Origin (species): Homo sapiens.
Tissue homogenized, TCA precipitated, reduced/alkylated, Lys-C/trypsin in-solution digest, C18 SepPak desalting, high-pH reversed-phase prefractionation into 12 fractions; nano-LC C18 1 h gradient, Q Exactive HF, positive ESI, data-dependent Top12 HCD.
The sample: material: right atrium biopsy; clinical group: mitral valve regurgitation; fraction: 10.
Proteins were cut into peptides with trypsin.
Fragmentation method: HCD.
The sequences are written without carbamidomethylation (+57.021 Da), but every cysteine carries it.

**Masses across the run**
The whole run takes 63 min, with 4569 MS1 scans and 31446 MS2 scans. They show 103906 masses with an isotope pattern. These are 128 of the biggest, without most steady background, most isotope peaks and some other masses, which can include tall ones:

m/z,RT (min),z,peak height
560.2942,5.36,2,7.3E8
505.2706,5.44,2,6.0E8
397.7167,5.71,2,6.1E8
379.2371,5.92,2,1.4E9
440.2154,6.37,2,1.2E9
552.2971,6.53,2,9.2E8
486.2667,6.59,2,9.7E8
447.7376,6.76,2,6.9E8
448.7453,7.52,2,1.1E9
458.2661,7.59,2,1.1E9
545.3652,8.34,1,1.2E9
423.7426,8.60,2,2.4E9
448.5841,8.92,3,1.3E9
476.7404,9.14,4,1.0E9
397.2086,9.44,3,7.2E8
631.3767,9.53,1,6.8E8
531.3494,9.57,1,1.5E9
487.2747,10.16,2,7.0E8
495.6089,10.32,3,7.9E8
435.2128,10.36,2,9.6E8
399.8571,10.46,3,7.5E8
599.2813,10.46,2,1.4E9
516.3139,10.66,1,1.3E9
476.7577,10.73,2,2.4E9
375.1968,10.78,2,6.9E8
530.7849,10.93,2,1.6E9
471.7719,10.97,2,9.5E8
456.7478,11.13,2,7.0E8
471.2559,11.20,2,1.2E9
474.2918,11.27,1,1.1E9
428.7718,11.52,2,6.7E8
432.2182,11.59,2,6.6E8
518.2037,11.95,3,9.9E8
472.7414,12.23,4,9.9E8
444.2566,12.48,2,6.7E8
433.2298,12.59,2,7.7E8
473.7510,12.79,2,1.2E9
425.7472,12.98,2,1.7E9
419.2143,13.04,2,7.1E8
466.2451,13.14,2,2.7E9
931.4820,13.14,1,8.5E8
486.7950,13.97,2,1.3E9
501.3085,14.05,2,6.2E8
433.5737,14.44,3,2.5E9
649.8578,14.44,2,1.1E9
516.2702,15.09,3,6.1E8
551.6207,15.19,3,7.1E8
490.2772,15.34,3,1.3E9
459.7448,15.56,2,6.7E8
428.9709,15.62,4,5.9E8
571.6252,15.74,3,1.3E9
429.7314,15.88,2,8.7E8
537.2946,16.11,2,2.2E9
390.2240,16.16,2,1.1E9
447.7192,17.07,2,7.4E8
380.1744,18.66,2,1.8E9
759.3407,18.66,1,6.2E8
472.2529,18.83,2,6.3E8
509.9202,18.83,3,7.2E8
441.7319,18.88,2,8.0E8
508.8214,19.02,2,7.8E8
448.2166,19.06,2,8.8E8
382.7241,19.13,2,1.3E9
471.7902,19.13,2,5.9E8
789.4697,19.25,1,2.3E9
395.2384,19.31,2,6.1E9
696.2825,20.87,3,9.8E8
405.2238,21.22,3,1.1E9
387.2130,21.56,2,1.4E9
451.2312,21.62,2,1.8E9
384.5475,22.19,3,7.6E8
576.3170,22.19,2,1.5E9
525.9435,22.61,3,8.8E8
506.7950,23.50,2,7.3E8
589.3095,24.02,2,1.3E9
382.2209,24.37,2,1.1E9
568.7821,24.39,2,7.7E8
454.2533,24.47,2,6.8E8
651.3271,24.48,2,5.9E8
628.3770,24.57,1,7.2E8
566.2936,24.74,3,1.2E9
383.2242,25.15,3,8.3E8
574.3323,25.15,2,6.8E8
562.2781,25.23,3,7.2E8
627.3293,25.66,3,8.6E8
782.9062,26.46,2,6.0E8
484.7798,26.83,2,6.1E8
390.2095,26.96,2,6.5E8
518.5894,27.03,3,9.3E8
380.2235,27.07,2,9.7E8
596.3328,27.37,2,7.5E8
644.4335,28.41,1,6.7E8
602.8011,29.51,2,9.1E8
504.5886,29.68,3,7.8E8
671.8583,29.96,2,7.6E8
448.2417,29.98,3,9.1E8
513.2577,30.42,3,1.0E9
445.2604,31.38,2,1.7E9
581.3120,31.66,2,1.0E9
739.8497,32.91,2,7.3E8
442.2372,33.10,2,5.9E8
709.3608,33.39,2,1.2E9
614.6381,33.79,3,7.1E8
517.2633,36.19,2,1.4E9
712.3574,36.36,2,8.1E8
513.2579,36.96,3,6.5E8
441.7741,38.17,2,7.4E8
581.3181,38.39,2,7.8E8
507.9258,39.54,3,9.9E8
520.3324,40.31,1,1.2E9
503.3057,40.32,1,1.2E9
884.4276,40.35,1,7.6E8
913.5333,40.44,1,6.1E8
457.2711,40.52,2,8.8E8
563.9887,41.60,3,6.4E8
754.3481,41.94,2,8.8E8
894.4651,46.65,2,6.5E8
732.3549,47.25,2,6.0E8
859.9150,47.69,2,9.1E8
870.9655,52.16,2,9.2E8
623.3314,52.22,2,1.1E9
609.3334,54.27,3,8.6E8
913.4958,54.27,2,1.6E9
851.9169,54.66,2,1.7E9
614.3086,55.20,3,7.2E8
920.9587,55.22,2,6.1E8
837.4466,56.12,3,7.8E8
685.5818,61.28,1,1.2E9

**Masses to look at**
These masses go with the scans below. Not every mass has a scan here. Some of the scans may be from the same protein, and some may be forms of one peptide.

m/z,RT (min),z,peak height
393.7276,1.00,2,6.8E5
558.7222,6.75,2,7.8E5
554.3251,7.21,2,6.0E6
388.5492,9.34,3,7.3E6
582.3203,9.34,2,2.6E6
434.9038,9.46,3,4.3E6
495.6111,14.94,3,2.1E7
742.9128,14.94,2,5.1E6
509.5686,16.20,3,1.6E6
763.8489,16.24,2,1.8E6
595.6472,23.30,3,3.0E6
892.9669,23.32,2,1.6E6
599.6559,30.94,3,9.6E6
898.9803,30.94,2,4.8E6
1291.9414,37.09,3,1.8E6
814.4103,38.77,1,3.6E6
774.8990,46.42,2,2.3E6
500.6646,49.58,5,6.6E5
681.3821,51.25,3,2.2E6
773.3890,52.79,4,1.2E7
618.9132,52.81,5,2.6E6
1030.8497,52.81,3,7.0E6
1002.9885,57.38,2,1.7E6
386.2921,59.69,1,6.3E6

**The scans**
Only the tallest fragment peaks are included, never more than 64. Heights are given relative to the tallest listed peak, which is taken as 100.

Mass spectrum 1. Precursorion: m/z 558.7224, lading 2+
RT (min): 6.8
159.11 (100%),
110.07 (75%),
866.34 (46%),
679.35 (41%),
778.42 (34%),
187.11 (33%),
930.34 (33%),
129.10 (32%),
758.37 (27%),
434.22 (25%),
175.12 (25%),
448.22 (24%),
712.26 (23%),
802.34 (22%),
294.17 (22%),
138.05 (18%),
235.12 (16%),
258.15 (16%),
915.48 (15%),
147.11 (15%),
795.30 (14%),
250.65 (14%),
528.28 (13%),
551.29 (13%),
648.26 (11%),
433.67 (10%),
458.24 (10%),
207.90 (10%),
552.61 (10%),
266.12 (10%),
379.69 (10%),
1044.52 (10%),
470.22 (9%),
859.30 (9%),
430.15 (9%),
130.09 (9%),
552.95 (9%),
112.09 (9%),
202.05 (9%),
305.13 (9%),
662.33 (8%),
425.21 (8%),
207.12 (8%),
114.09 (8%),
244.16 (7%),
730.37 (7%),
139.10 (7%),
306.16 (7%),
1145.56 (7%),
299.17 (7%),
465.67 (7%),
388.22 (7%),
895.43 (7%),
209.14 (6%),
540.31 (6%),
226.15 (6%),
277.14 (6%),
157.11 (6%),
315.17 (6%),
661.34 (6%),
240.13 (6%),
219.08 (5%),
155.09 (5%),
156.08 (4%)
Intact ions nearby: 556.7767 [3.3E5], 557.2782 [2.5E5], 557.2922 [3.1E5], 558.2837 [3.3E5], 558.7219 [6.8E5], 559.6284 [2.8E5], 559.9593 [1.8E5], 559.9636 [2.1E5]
Fragment annotation: 147.11 = y1, 712.26 = y5, 859.30 = y6, 430.15 = y6++, 930.34 = y7, 465.67 = y7++, 187.11 = b2, 258.15 = b3, 129.10 = y1-H2O, 130.09 = y1-NH3, 648.26 = y5-CH4SO, 795.30 = y6-CH4SO, 866.34 = y7-CH4SO, 433.67 = y7-CH4SO++, 240.13 = b3-H2O, 159.11 = a2
Top hit: SVAM(+15.99)CEM(+15.99)EK
Posterior probability: 0.99
Next best: none close
Protein: Rho-associated protein kinase 1 (ROCK1, Q13464)

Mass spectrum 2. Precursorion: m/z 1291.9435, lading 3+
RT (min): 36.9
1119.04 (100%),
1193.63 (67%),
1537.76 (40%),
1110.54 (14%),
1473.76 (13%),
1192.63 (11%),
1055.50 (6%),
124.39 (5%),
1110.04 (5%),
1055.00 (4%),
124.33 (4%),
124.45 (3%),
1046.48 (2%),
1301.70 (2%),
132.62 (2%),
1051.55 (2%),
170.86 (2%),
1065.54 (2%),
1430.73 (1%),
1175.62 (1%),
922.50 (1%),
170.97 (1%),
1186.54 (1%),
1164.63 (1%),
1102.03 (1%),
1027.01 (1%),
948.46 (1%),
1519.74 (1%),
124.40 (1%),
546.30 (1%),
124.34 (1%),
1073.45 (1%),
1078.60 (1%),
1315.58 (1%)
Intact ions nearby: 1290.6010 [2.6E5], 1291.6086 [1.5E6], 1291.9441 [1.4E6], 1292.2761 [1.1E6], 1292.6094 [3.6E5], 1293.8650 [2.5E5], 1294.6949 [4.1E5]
Fragment annotation: none made
Top hit: none found

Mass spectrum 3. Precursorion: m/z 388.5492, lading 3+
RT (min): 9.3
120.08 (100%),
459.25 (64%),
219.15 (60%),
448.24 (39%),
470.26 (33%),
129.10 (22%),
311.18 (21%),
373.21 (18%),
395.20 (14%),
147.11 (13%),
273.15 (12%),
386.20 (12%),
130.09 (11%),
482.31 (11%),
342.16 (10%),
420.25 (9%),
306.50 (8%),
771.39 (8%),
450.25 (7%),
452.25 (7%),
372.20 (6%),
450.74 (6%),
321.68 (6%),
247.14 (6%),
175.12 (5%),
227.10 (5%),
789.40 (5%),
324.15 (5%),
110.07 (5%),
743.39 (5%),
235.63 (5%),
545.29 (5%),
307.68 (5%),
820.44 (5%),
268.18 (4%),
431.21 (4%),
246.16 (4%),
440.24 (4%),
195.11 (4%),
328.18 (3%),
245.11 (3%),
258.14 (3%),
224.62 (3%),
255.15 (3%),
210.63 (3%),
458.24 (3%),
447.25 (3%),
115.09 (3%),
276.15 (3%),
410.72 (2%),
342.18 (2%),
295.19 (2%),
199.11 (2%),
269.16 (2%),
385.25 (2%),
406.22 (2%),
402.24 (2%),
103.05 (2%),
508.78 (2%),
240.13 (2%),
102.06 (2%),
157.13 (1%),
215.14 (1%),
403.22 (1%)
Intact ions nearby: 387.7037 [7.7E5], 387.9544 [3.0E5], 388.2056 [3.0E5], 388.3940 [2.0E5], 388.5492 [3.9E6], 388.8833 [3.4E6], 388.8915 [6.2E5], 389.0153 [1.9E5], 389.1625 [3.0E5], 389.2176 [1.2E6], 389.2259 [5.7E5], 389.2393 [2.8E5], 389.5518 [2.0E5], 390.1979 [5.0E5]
Fragment annotation: 147.11 = y1, 276.15 = y2, 373.21 = y3, 470.26 = y4, 235.63 = y4++, 820.44 = y7, 410.72 = y7++, 459.25 = y8++, 306.50 = y8+++, 508.78 = y9++, 247.14 = b2, 129.10 = y1-H2O, 130.09 = y1-NH3, 258.14 = y2-H2O, 452.25 = y4-H2O, 450.25 = y8-H2O++, 450.74 = y8-NH3++, 219.15 = a2, 195.11 = PP internal, 199.11 = PE-CO internal, 227.10 = PE internal, 311.18 = PGR internal, 324.15 = PPE internal, 448.24 = PGRH internal, 545.29 = PGRHP internal, 102.06 = imm(E), 110.07 = imm(H), 120.08 = imm(F)
Top hit: FVPGRHPPEK
Posterior probability: 0.99
Next best: none close
Protein: Heat shock 70 kDa protein 12B (HSPA12B, Q96MM6)

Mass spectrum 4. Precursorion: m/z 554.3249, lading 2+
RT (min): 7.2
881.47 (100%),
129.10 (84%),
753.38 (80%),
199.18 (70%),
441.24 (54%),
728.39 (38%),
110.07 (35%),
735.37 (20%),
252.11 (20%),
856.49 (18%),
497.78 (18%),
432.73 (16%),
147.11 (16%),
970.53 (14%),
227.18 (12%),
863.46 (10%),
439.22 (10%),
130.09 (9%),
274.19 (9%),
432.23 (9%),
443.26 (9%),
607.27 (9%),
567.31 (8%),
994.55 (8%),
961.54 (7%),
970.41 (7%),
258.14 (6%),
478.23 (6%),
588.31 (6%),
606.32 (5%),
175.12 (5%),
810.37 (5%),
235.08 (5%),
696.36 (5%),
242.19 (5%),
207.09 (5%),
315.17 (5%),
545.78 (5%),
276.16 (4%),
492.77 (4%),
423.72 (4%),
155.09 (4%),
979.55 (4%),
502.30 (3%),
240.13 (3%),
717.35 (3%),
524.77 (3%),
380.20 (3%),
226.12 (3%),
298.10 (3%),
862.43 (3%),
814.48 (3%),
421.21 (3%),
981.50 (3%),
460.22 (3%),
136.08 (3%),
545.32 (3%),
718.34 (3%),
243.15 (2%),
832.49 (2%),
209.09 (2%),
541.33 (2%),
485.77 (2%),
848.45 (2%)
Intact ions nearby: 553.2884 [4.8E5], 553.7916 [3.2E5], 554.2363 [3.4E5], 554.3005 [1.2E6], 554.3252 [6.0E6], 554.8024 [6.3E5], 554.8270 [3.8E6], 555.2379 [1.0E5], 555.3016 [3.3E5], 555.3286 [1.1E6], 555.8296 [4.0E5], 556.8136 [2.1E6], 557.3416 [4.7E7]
Fragment annotation: 147.11 = y1, 276.16 = y2, 439.22 = y3, 567.31 = y4, 696.36 = y5, 753.38 = y6, 881.47 = y7, 441.24 = y7++, 994.55 = y8, 497.78 = y8++, 227.18 = b2, 541.33 = b5, 832.49 = b7, 961.54 = b8, 129.10 = y1-H2O, 130.09 = y1-NH3, 258.14 = y2-H2O, 421.21 = y3-H2O, 735.37 = y6-H2O, 863.46 = y7-H2O, 432.23 = y7-H2O++, 432.73 = y7-NH3++, 814.48 = b7-H2O, 199.18 = a2, 545.32 = prec-H2O++, 242.19 = IK internal, 315.17 = KGE internal, 443.26 = KGEK internal, 478.23 = GEKY internal, 136.08 = imm(Y)
Top hit: LIKGEKYEK
Posterior probability: 0.99
Next best: none close
Protein: Succinyl-CoA:3-ketoacid coenzyme A transferase 1, mitochondrial (OXCT1, P55809)

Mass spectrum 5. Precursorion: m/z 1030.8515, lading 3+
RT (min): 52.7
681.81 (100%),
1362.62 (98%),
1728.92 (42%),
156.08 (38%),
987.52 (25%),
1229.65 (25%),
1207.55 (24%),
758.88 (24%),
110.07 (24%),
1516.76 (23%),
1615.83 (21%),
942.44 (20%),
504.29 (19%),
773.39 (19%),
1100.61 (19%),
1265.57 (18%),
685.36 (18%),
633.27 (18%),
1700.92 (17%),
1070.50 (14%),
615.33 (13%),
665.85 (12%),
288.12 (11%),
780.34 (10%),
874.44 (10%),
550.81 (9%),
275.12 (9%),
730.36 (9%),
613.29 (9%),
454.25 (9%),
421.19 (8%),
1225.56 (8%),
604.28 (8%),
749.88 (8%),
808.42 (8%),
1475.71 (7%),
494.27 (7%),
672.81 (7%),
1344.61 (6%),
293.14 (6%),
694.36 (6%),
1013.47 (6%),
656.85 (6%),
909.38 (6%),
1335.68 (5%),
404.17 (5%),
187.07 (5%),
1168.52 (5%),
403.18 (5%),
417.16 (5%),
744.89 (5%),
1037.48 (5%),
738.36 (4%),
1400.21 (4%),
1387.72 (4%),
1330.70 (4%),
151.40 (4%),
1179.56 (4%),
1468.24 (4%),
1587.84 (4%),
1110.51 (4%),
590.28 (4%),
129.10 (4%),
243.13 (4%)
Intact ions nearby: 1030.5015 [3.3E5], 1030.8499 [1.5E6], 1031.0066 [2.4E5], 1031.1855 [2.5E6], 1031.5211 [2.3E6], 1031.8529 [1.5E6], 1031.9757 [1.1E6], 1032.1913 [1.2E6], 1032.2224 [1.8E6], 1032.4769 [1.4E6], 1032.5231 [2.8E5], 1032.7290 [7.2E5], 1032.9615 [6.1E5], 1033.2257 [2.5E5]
Fragment annotation: 156.08 = y1, 293.14 = y2, 421.19 = y3, 633.27 = y5, 780.34 = y6, 909.38 = y7, 1037.48 = y8, 1168.52 = y9, 1265.57 = y10, 1362.62 = y11, 681.81 = y11++, 1475.71 = y12, 738.36 = y12++, 504.29 = b4, 773.39 = b7, 874.44 = b8, 987.52 = b9, 494.27 = b9++, 1100.61 = b10, 550.81 = b10++, 1229.65 = b11, 615.33 = b11++, 1330.70 = b12, 665.85 = b12++, 1387.72 = b13, 694.36 = b13++, 1516.76 = b14, 758.88 = b14++, 1615.83 = b15, 808.42 = b15++, 1728.92 = b16, 1335.68 = b24++, 1468.24 = b26++, 275.12 = y2-H2O, 403.18 = y3-H2O, 404.17 = y3-NH3, 1344.61 = y11-H2O, 672.81 = y11-H2O++, 656.85 = b12-H2O++, 685.36 = b13-H2O++, 749.88 = b14-H2O++, 1587.84 = a15, 1700.92 = a16, 187.07 = GE internal, 243.13 = LE internal, 288.12 = ETG internal, 417.16 = ETGE internal, 454.25 = PPMK internal, 730.36 = PPMKEF internal, 110.07 = imm(H)
Top hit: SRIFPGDTILETGEVIPPMKEFPDQHH
Posterior probability: 0.99
Next best: none close
Protein: NADH dehydrogenase [ubiquinone] 1 beta subcomplex subunit 6 (NDUFB6, O95139)

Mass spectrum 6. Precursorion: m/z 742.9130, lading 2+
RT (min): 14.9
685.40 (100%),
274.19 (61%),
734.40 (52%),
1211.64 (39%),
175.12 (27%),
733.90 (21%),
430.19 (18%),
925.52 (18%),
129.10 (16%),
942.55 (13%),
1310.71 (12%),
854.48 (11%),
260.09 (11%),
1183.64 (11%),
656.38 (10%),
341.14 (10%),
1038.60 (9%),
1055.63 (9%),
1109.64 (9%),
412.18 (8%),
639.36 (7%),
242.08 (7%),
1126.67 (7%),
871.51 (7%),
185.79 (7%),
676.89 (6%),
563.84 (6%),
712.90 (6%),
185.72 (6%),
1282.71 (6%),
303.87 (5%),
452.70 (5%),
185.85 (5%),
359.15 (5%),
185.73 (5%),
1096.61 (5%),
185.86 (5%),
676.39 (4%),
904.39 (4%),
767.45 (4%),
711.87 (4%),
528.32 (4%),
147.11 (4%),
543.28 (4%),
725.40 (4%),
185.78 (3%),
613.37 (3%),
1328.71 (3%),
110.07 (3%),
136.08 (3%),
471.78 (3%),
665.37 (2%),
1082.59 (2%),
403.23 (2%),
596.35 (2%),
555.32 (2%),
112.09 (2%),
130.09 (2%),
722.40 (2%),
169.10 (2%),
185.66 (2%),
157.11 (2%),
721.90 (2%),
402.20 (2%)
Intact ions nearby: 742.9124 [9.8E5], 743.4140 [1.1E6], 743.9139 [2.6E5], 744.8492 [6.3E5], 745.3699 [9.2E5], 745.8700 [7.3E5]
Fragment annotation: 175.12 = y1, 274.19 = y2, 403.23 = y3, 656.38 = y5, 871.51 = y7, 942.55 = y8, 471.78 = y8++, 1055.63 = y9, 528.32 = y9++, 1126.67 = y10, 563.84 = y10++, 613.37 = y11++, 685.40 = y13++, 260.09 = b3, 359.15 = b4, 430.19 = b5, 543.28 = b6, 1082.59 = b11, 1211.64 = b12, 1310.71 = b13, 157.11 = y1-H2O, 639.36 = y5-NH3, 767.45 = y6-NH3, 854.48 = y7-NH3, 925.52 = y8-NH3, 1038.60 = y9-NH3, 1109.64 = y10-NH3, 555.32 = y10-NH3++, 676.39 = y13-H2O++, 676.89 = y13-NH3++, 242.08 = b3-H2O, 341.14 = b4-H2O, 412.18 = b5-H2O, 402.20 = a5, 1183.64 = a12, 1282.71 = a13, 733.90 = prec-H2O++, 734.40 = prec-NH3++, 112.09 = imm(R-NH3)
Top hit: DGSVAIASKPREVR
Posterior probability: 0.99
Next best: none close
Protein: Succinyl-CoA:3-ketoacid coenzyme A transferase 1, mitochondrial (OXCT1, P55809)

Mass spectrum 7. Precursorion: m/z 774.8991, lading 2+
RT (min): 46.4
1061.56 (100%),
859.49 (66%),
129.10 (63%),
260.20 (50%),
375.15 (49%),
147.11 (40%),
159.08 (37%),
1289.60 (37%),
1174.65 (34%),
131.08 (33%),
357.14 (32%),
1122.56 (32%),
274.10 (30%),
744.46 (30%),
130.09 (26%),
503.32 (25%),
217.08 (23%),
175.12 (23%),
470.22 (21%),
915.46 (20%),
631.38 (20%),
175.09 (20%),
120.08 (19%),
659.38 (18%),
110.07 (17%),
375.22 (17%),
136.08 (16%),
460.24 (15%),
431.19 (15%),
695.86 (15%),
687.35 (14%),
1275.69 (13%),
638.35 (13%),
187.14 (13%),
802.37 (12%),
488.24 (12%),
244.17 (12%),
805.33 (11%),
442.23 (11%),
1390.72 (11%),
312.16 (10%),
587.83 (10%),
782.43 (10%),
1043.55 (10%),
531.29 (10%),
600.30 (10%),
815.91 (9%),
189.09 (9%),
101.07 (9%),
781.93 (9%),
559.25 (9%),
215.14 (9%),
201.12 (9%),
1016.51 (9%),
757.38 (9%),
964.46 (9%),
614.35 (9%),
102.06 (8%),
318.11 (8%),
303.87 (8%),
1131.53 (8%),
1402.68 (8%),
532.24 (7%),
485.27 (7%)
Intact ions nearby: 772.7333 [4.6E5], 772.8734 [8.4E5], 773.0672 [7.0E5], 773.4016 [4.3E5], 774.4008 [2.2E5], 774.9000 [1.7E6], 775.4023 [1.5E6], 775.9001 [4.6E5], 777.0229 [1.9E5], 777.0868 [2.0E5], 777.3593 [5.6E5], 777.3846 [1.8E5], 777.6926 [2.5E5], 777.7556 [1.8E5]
Fragment annotation: 147.11 = y1, 260.20 = y2, 375.22 = y3, 503.32 = y4, 631.38 = y5, 744.46 = y6, 859.49 = y7, 1061.56 = y8, 531.29 = y8++, 1174.65 = y9, 587.83 = y9++, 1275.69 = y10, 638.35 = y10++, 1390.72 = y11, 695.86 = y11++, 159.08 = b2, 274.10 = b3, 375.15 = b4, 488.24 = b5, 805.33 = b7, 1289.60 = b11, 1402.68 = b12, 129.10 = y1-H2O, 130.09 = y1-NH3, 614.35 = y5-NH3, 1043.55 = y8-H2O, 687.35 = y11-NH3++, 357.14 = b4-H2O, 470.22 = b5-H2O, 131.08 = a2, 460.24 = a5, 187.14 = TL-CO internal, 189.09 = DT-CO internal, 215.14 = TL internal, 217.08 = DT internal, 318.11 = W(+15.99)D internal, 431.19 = LW(+15.99)D internal, 485.27 = DIQK internal, 532.24 = DTLW(+15.99) internal, 559.25 = W(+15.99)DIQ internal, 101.07 = imm(Q)
Top hit: SADTLW(+15.99)DIQKDLK
Posterior probability: 0.90
Next best: none close
Protein: L-lactate dehydrogenase B chain (LDHB, P07195)

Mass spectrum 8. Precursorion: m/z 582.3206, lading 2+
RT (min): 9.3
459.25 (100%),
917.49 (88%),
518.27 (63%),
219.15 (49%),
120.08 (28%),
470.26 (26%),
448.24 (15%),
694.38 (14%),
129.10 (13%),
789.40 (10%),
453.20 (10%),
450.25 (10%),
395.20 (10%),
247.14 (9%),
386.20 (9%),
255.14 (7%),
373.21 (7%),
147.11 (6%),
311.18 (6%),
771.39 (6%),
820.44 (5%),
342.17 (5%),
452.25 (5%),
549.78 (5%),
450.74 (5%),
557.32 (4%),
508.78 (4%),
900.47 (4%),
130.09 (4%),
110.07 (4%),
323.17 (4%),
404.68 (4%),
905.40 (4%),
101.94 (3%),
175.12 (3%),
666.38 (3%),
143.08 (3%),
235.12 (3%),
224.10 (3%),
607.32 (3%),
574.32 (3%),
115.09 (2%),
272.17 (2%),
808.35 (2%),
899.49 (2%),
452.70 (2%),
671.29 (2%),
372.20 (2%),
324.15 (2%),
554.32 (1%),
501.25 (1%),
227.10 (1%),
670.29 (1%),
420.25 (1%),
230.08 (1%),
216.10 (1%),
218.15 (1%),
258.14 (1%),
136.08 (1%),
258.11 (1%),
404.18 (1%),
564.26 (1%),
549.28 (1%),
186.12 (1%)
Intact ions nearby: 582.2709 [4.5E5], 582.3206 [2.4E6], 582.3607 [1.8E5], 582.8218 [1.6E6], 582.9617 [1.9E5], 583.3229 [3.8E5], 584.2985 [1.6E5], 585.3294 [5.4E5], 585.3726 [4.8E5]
The same neutral mass as scan 3, in a different charge state and at about the same time. Shared peaks include that scan's b2, y1, y3, y4, y7, y8++ and y9++.
Fragment annotation: 147.11 = y1, 373.21 = y3, 470.26 = y4, 607.32 = y5, 820.44 = y7, 917.49 = y8, 459.25 = y8++, 508.78 = y9++, 247.14 = b2, 557.32 = b5, 694.38 = b6, 129.10 = y1-H2O, 130.09 = y1-NH3, 258.14 = y2-H2O, 452.25 = y4-H2O, 899.49 = y8-H2O, 900.47 = y8-NH3, 450.25 = y8-H2O++, 450.74 = y8-NH3++, 219.15 = a2, 666.38 = a6, 227.10 = PE internal, 235.12 = HP internal, 311.18 = PGR internal, 324.15 = PPE internal, 448.24 = PGRH internal, 110.07 = imm(H), 120.08 = imm(F)
Top hit: FVPGRHPPEK
Posterior probability: 0.99
Next best: none close
Protein: Heat shock 70 kDa protein 12B (HSPA12B, Q96MM6)

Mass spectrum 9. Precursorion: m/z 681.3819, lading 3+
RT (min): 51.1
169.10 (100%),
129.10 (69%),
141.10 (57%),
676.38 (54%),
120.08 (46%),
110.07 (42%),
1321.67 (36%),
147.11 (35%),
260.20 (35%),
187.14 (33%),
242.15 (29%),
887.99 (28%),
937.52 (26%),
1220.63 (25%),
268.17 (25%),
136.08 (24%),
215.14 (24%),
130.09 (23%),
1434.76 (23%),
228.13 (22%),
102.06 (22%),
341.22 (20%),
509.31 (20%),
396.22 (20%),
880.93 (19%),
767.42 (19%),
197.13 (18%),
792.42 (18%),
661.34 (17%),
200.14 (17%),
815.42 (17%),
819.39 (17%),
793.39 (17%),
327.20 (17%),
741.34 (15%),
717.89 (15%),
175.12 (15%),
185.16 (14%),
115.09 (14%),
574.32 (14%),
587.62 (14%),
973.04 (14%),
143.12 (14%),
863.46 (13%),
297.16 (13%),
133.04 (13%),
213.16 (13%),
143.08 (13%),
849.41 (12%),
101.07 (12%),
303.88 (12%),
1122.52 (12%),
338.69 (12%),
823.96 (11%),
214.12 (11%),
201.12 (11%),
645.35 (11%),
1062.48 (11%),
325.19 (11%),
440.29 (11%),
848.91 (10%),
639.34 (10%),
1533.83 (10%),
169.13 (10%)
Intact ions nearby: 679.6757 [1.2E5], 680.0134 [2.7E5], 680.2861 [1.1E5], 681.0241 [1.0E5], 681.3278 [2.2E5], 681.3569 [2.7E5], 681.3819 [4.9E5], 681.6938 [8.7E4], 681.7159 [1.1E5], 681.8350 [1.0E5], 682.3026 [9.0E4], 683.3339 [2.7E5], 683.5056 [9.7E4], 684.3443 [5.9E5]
Fragment annotation: 147.11 = y1, 260.20 = y2, 574.32 = y6, 645.35 = y7, 792.42 = y8, 863.46 = y9, 1220.63 = y13, 1321.67 = y14, 661.34 = y14++, 1434.76 = y15, 717.89 = y15++, 1533.83 = y16, 767.42 = y16++, 823.96 = y17++, 887.99 = y19++, 937.52 = y20++, 973.04 = y21++, 169.10 = b2, 268.17 = b3, 325.19 = b4, 396.22 = b5, 509.31 = b6, 129.10 = y1-H2O, 130.09 = y1-NH3, 141.10 = a2, 115.09 = AA-CO internal, 143.08 = AA internal, 185.16 = IV-CO internal, 187.14 = LT-CO internal, 197.13 = LT-H2O internal, 200.14 = KA internal, 213.16 = IV internal, 215.14 = LT internal, 228.13 = AVG internal, 242.15 = GAI internal, 341.22 = VGAI internal, 120.08 = imm(F)
Top hit: PAVGAIVLTGGDKAFAAGADIK
Posterior probability: 0.99
Next best: none close
Protein: Enoyl-CoA hydratase, mitochondrial (ECHS1, P30084)

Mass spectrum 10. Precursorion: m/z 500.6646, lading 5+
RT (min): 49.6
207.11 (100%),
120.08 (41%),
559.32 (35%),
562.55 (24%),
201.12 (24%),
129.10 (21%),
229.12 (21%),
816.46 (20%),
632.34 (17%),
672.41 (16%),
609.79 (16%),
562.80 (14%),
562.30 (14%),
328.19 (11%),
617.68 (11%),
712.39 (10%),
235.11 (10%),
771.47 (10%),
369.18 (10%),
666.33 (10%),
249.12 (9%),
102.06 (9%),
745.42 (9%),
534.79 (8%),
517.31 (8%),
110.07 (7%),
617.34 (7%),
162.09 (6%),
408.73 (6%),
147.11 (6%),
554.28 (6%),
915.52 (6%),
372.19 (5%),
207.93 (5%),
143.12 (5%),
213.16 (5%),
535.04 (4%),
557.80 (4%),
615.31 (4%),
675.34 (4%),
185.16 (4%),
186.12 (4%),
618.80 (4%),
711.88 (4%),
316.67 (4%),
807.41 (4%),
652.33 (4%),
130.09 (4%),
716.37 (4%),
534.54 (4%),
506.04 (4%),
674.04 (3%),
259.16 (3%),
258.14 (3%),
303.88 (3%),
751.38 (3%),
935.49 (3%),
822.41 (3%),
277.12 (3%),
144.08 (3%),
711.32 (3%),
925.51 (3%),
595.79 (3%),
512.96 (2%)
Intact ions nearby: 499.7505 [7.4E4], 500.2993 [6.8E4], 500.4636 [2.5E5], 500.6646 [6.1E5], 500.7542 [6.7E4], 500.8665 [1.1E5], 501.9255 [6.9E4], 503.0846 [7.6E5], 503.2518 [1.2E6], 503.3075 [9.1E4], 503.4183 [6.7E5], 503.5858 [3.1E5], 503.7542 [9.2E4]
Fragment annotation: 147.11 = y1, 517.31 = y4, 259.16 = y4++, 632.34 = y5, 316.67 = y5++, 745.42 = y6, 816.46 = y7, 408.73 = y7++, 915.52 = y8, 711.88 = y12++, 925.51 = y16++, 617.34 = y16+++, 674.04 = y18+++, 712.39 = y19+++, 235.11 = b2, 129.10 = y1-H2O, 130.09 = y1-NH3, 372.19 = y3-NH3, 615.31 = y5-NH3, 207.11 = a2, 185.16 = LV-CO internal, 186.12 = GK internal, 201.12 = LD-CO internal, 213.16 = LV internal, 229.12 = LD internal, 249.12 = FE-CO internal, 258.14 = KE internal, 277.12 = FE internal, 102.06 = imm(E), 110.07 = imm(H), 120.08 = imm(F), 617.68 = y16+++ 13C
Top hit: SFEN(+0.98)GIGKELHEQLVALDKQNK with an M+1 precursor
Posterior probability: 0.90
Next best: none close
Protein: Carnitine O-palmitoyltransferase 2, mitochondrial (CPT2, P23786)

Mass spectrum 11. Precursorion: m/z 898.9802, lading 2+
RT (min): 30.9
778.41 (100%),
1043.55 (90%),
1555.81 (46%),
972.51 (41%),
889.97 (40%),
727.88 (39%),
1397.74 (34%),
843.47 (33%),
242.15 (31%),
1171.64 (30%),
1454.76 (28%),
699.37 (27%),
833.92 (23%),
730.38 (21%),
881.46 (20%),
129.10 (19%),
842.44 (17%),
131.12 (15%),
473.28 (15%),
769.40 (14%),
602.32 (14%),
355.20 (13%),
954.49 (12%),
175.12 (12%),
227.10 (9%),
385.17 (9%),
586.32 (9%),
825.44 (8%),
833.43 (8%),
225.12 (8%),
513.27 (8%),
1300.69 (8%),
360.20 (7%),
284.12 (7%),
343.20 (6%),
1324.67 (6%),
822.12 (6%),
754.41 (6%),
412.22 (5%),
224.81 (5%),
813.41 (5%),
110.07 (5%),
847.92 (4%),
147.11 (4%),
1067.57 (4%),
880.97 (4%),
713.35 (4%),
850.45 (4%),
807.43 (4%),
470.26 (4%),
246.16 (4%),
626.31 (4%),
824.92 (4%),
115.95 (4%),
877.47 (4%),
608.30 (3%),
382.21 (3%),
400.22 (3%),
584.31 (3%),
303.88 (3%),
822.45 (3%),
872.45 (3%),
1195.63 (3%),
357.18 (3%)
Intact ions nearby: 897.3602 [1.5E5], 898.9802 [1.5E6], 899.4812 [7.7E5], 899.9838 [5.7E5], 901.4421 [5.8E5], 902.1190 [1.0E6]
Fragment annotation: 175.12 = y1, 246.16 = y2, 360.20 = y3, 473.28 = y4, 602.32 = y5, 730.38 = y6, 843.47 = y7, 972.51 = y8, 1043.55 = y9, 1171.64 = y10, 586.32 = y10++, 1300.69 = y11, 1397.74 = y12, 699.37 = y12++, 1454.76 = y13, 727.88 = y13++, 1555.81 = y14, 778.41 = y14++, 842.44 = y15++, 242.15 = b2, 343.20 = b3, 400.22 = b4, 626.31 = b6, 754.41 = b7, 825.44 = b8, 954.49 = b9, 1067.57 = b10, 1195.63 = b11, 1324.67 = b12, 713.35 = y6-NH3, 513.27 = y9-H2O++, 769.40 = y14-H2O++, 833.43 = y15-H2O++, 833.92 = y15-NH3++, 225.12 = b2-NH3, 382.21 = b4-H2O, 608.30 = b6-H2O, 807.43 = b8-H2O, 889.97 = prec-H2O++, 227.10 = PE internal, 284.12 = GPE internal, 355.20 = PEK internal, 357.18 = ELN internal, 385.17 = TGPE internal, 412.22 = GPEK internal
Top hit: LQTGPEKAELQELNAR
Posterior probability: 0.99
Next best: none close
Protein: Synemin (SYNM, O15061)

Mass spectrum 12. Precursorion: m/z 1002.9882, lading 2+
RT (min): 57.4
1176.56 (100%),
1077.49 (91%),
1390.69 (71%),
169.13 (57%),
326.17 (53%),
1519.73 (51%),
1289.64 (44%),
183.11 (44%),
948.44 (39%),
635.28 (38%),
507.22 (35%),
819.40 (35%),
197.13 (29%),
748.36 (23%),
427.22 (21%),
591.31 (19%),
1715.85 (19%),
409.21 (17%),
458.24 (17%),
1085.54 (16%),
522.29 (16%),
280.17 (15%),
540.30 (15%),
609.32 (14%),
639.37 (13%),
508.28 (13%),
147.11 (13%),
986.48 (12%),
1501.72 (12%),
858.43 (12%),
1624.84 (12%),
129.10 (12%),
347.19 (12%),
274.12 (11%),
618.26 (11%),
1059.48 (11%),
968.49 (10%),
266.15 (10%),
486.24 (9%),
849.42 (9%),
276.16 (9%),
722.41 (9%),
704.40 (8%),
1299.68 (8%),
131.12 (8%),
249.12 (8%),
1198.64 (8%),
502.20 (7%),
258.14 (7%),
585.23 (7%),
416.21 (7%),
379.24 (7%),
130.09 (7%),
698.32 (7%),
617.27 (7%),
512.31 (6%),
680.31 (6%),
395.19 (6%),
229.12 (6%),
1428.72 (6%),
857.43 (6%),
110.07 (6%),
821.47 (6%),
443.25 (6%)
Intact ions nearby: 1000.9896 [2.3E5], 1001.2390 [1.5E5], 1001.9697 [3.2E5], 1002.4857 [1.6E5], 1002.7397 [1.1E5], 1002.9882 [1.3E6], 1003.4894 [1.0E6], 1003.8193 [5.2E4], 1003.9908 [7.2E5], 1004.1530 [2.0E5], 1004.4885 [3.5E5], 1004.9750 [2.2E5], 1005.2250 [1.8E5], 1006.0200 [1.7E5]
Fragment annotation: 147.11 = y1, 276.16 = y2, 347.19 = y3, 507.22 = y4, 635.28 = y5, 748.36 = y6, 819.40 = y7, 948.44 = y8, 1077.49 = y9, 1176.56 = y10, 1289.64 = y11, 1390.69 = y12, 1519.73 = y13, 274.12 = b2, 486.24 = b4, 129.10 = y1-H2O, 130.09 = y1-NH3, 258.14 = y2-H2O, 617.27 = y5-H2O, 618.26 = y5-NH3, 1059.48 = y9-H2O, 1501.72 = y13-H2O, 698.32 = b6-H2O, 458.24 = a4, 229.12 = VE internal, 443.25 = VETL internal, 502.20 = CP(+15.99)VE internal
Top hit: ICP(+15.99)VETLVEEAIQCAEK
Posterior probability: 0.70
Next best: none close
Protein: Enoyl-CoA hydratase, mitochondrial (ECHS1, P30084), if the peptide is right

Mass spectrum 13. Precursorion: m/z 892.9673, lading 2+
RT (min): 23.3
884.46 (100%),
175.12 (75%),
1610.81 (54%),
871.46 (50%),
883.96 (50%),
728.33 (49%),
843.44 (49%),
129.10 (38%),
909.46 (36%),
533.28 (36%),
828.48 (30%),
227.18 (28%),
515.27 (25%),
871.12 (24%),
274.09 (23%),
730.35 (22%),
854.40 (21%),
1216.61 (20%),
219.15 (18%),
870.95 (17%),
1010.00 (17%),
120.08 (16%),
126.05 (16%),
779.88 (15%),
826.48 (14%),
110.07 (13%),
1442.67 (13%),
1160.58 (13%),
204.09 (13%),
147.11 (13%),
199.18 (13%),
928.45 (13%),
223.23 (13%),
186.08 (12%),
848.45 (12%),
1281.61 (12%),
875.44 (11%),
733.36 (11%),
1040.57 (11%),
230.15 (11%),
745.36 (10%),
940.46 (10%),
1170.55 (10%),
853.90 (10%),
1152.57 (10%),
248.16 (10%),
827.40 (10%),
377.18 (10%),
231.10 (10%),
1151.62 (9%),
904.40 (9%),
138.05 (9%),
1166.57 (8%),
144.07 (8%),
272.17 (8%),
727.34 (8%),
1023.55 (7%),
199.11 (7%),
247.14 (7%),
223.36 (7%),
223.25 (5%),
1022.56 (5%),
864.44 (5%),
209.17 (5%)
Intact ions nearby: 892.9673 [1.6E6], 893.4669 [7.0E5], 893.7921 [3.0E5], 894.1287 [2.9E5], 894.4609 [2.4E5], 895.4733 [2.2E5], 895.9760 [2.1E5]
Fragment annotation: 175.12 = y1, 377.18 = y3, 533.28 = y4, 745.36 = y6, 730.35 = y13++, 779.88 = y14++, 227.18 = b2, 1040.57 = b10, 1610.81 = b15, 515.27 = y4-H2O, 727.34 = y6-H2O, 728.33 = y6-NH3, 827.40 = y7-NH3, 928.45 = y8-NH3, 1170.55 = y10-NH3, 1442.67 = y13-NH3, 209.17 = b2-H2O, 1022.56 = b10-H2O, 1023.55 = b10-NH3, 199.18 = a2, 883.96 = prec-H2O++, 884.46 = prec-NH3++
Top hit: LLVSNANQTVPDRSDR
Posterior probability: 0.90
Next best: none close
Protein: E3 ubiquitin-protein ligase RNF146 (RNF146, Q9NTX7)

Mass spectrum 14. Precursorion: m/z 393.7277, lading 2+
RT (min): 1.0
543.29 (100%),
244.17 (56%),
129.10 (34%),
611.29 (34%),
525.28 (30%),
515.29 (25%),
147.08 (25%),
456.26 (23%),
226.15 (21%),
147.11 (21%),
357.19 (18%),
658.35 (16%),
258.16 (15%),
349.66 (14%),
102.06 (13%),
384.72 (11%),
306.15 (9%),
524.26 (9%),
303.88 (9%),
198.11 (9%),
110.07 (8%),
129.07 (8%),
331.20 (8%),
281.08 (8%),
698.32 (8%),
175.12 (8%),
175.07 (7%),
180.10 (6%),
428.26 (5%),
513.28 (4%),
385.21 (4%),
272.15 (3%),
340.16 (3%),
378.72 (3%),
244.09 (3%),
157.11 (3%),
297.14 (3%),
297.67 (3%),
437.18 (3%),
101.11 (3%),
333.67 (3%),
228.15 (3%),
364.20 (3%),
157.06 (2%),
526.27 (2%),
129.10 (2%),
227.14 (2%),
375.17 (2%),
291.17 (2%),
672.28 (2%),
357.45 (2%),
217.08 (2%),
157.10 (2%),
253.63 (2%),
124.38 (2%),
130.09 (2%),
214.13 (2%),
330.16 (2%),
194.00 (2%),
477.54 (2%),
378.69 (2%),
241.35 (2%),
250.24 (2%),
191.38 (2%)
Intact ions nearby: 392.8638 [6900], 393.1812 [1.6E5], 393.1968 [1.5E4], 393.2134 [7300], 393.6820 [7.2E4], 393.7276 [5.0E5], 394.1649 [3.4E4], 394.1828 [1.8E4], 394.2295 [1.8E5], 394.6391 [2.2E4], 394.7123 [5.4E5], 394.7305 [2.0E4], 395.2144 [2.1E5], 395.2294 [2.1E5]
Fragment annotation: 147.11 = y1, 244.17 = y2, 331.20 = y3, 228.15 = b2, 357.19 = b3, 456.26 = b4, 543.29 = b5, 272.15 = b5++, 129.10 = y1-H2O, 130.09 = y1-NH3, 226.15 = y2-H2O, 227.14 = y2-NH3, 340.16 = b3-NH3, 525.28 = b5-H2O, 428.26 = a4, 515.29 = a5, 384.72 = prec-H2O++, 385.21 = prec-NH3++, 101.11 = imm(K), 102.06 = imm(E)
Top hit: RAEVSPK
Posterior probability: 0.98
Next best: none close
Protein: Synemin (SYNM, O15061)

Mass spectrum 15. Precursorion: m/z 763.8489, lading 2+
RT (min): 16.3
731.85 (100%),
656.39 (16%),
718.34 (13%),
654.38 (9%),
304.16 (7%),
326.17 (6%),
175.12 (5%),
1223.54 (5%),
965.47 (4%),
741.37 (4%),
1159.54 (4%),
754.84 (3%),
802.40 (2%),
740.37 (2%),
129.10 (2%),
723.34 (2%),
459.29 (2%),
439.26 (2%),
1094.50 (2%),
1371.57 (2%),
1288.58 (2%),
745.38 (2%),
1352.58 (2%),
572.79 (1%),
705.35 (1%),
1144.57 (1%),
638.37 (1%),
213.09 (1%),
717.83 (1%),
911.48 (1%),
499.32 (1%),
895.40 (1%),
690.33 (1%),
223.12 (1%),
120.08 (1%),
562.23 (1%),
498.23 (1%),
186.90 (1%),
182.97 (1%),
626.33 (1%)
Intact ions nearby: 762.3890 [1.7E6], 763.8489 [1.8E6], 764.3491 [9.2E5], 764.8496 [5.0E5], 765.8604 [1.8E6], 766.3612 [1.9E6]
Fragment annotation: 175.12 = y1, 304.16 = y2, 745.38 = y6, 802.40 = y7, 965.47 = y8, 690.33 = y11++, 562.23 = b4, 895.40 = b7, 1223.54 = b10, 1352.58 = b11, 498.23 = b4-CH4SO, 1159.54 = b10-CH4SO, 1288.58 = b11-CH4SO, 731.85 = prec-CH4SO++, 754.84 = prec-H2O++
Top hit: M(+15.99)REEYGIQAEER
Posterior probability: 0.99
Next best: none close
Protein: Synemin (SYNM, O15061)

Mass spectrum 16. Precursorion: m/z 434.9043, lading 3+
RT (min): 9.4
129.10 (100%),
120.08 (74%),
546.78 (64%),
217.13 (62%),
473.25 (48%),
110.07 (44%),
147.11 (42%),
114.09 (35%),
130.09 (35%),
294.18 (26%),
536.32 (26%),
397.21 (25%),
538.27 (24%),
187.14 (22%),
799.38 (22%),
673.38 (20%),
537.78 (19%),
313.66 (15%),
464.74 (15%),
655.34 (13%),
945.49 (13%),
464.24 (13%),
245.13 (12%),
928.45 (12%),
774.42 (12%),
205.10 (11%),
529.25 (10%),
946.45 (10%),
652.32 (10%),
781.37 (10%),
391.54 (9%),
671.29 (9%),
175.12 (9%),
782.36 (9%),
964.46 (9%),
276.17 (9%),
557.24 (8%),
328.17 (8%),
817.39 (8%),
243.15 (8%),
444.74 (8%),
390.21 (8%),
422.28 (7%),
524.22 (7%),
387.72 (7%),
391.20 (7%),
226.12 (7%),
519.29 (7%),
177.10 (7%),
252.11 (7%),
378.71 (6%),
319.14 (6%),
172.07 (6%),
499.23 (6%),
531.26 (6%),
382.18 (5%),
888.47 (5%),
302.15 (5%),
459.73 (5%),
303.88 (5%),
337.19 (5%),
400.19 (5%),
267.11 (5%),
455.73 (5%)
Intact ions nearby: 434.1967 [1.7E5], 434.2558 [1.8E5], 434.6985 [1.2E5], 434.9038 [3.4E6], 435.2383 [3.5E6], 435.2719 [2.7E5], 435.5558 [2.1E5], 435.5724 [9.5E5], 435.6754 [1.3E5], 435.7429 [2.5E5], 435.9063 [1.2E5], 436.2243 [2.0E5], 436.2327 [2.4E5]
Fragment annotation: none made
Top hit: unassigned

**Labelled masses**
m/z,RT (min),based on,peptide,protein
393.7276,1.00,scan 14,RAEVSPK,SYNM
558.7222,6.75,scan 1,SVAM(+15.99)CEM(+15.99)EK,ROCK1
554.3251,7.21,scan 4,LIKGEKYEK,OXCT1
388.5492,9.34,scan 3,FVPGRHPPEK,HSPA12B
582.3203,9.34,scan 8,FVPGRHPPEK,HSPA12B
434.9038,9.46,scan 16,unknown,-
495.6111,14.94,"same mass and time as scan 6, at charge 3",DGSVAIASKPREVR,OXCT1
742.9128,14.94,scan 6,DGSVAIASKPREVR,OXCT1
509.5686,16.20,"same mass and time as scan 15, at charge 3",M(+15.99)REEYGIQAEER,SYNM
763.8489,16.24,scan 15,M(+15.99)REEYGIQAEER,SYNM
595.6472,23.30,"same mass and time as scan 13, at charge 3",LLVSNANQTVPDRSDR,RNF146
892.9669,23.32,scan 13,LLVSNANQTVPDRSDR,RNF146
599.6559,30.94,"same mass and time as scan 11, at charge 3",LQTGPEKAELQELNAR,SYNM
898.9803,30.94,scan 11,LQTGPEKAELQELNAR,SYNM
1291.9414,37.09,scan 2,unknown,-
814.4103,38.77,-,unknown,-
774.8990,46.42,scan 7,SADTLW(+15.99)DIQKDLK,LDHB
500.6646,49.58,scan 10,SFEN(+0.98)GIGKELHEQLVALDKQNK with an M+1 precursor,CPT2
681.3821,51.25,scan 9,PAVGAIVLTGGDKAFAAGADIK,ECHS1
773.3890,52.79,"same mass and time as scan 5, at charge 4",SRIFPGDTILETGEVIPPMKEFPDQHH,NDUFB6
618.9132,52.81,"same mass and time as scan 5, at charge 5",SRIFPGDTILETGEVIPPMKEFPDQHH,NDUFB6
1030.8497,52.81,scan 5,SRIFPGDTILETGEVIPPMKEFPDQHH,NDUFB6
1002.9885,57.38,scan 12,ICP(+15.99)VETLVEEAIQCAEK (uncertain),"ECHS1, if the peptide is right"
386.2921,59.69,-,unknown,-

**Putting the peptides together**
- Scans 4 and 6: 2 peptides of Succinyl-CoA:3-ketoacid coenzyme A transferase 1, mitochondrial (OXCT1, P55809). These scans cover residues 177-190 and 269-277 of its 520 residues.
- Scans 11, 14 and 15: 3 peptides of Synemin (SYNM, O15061). These scans cover residues 6-21, 258-269 and 588-594 of its 1565 residues.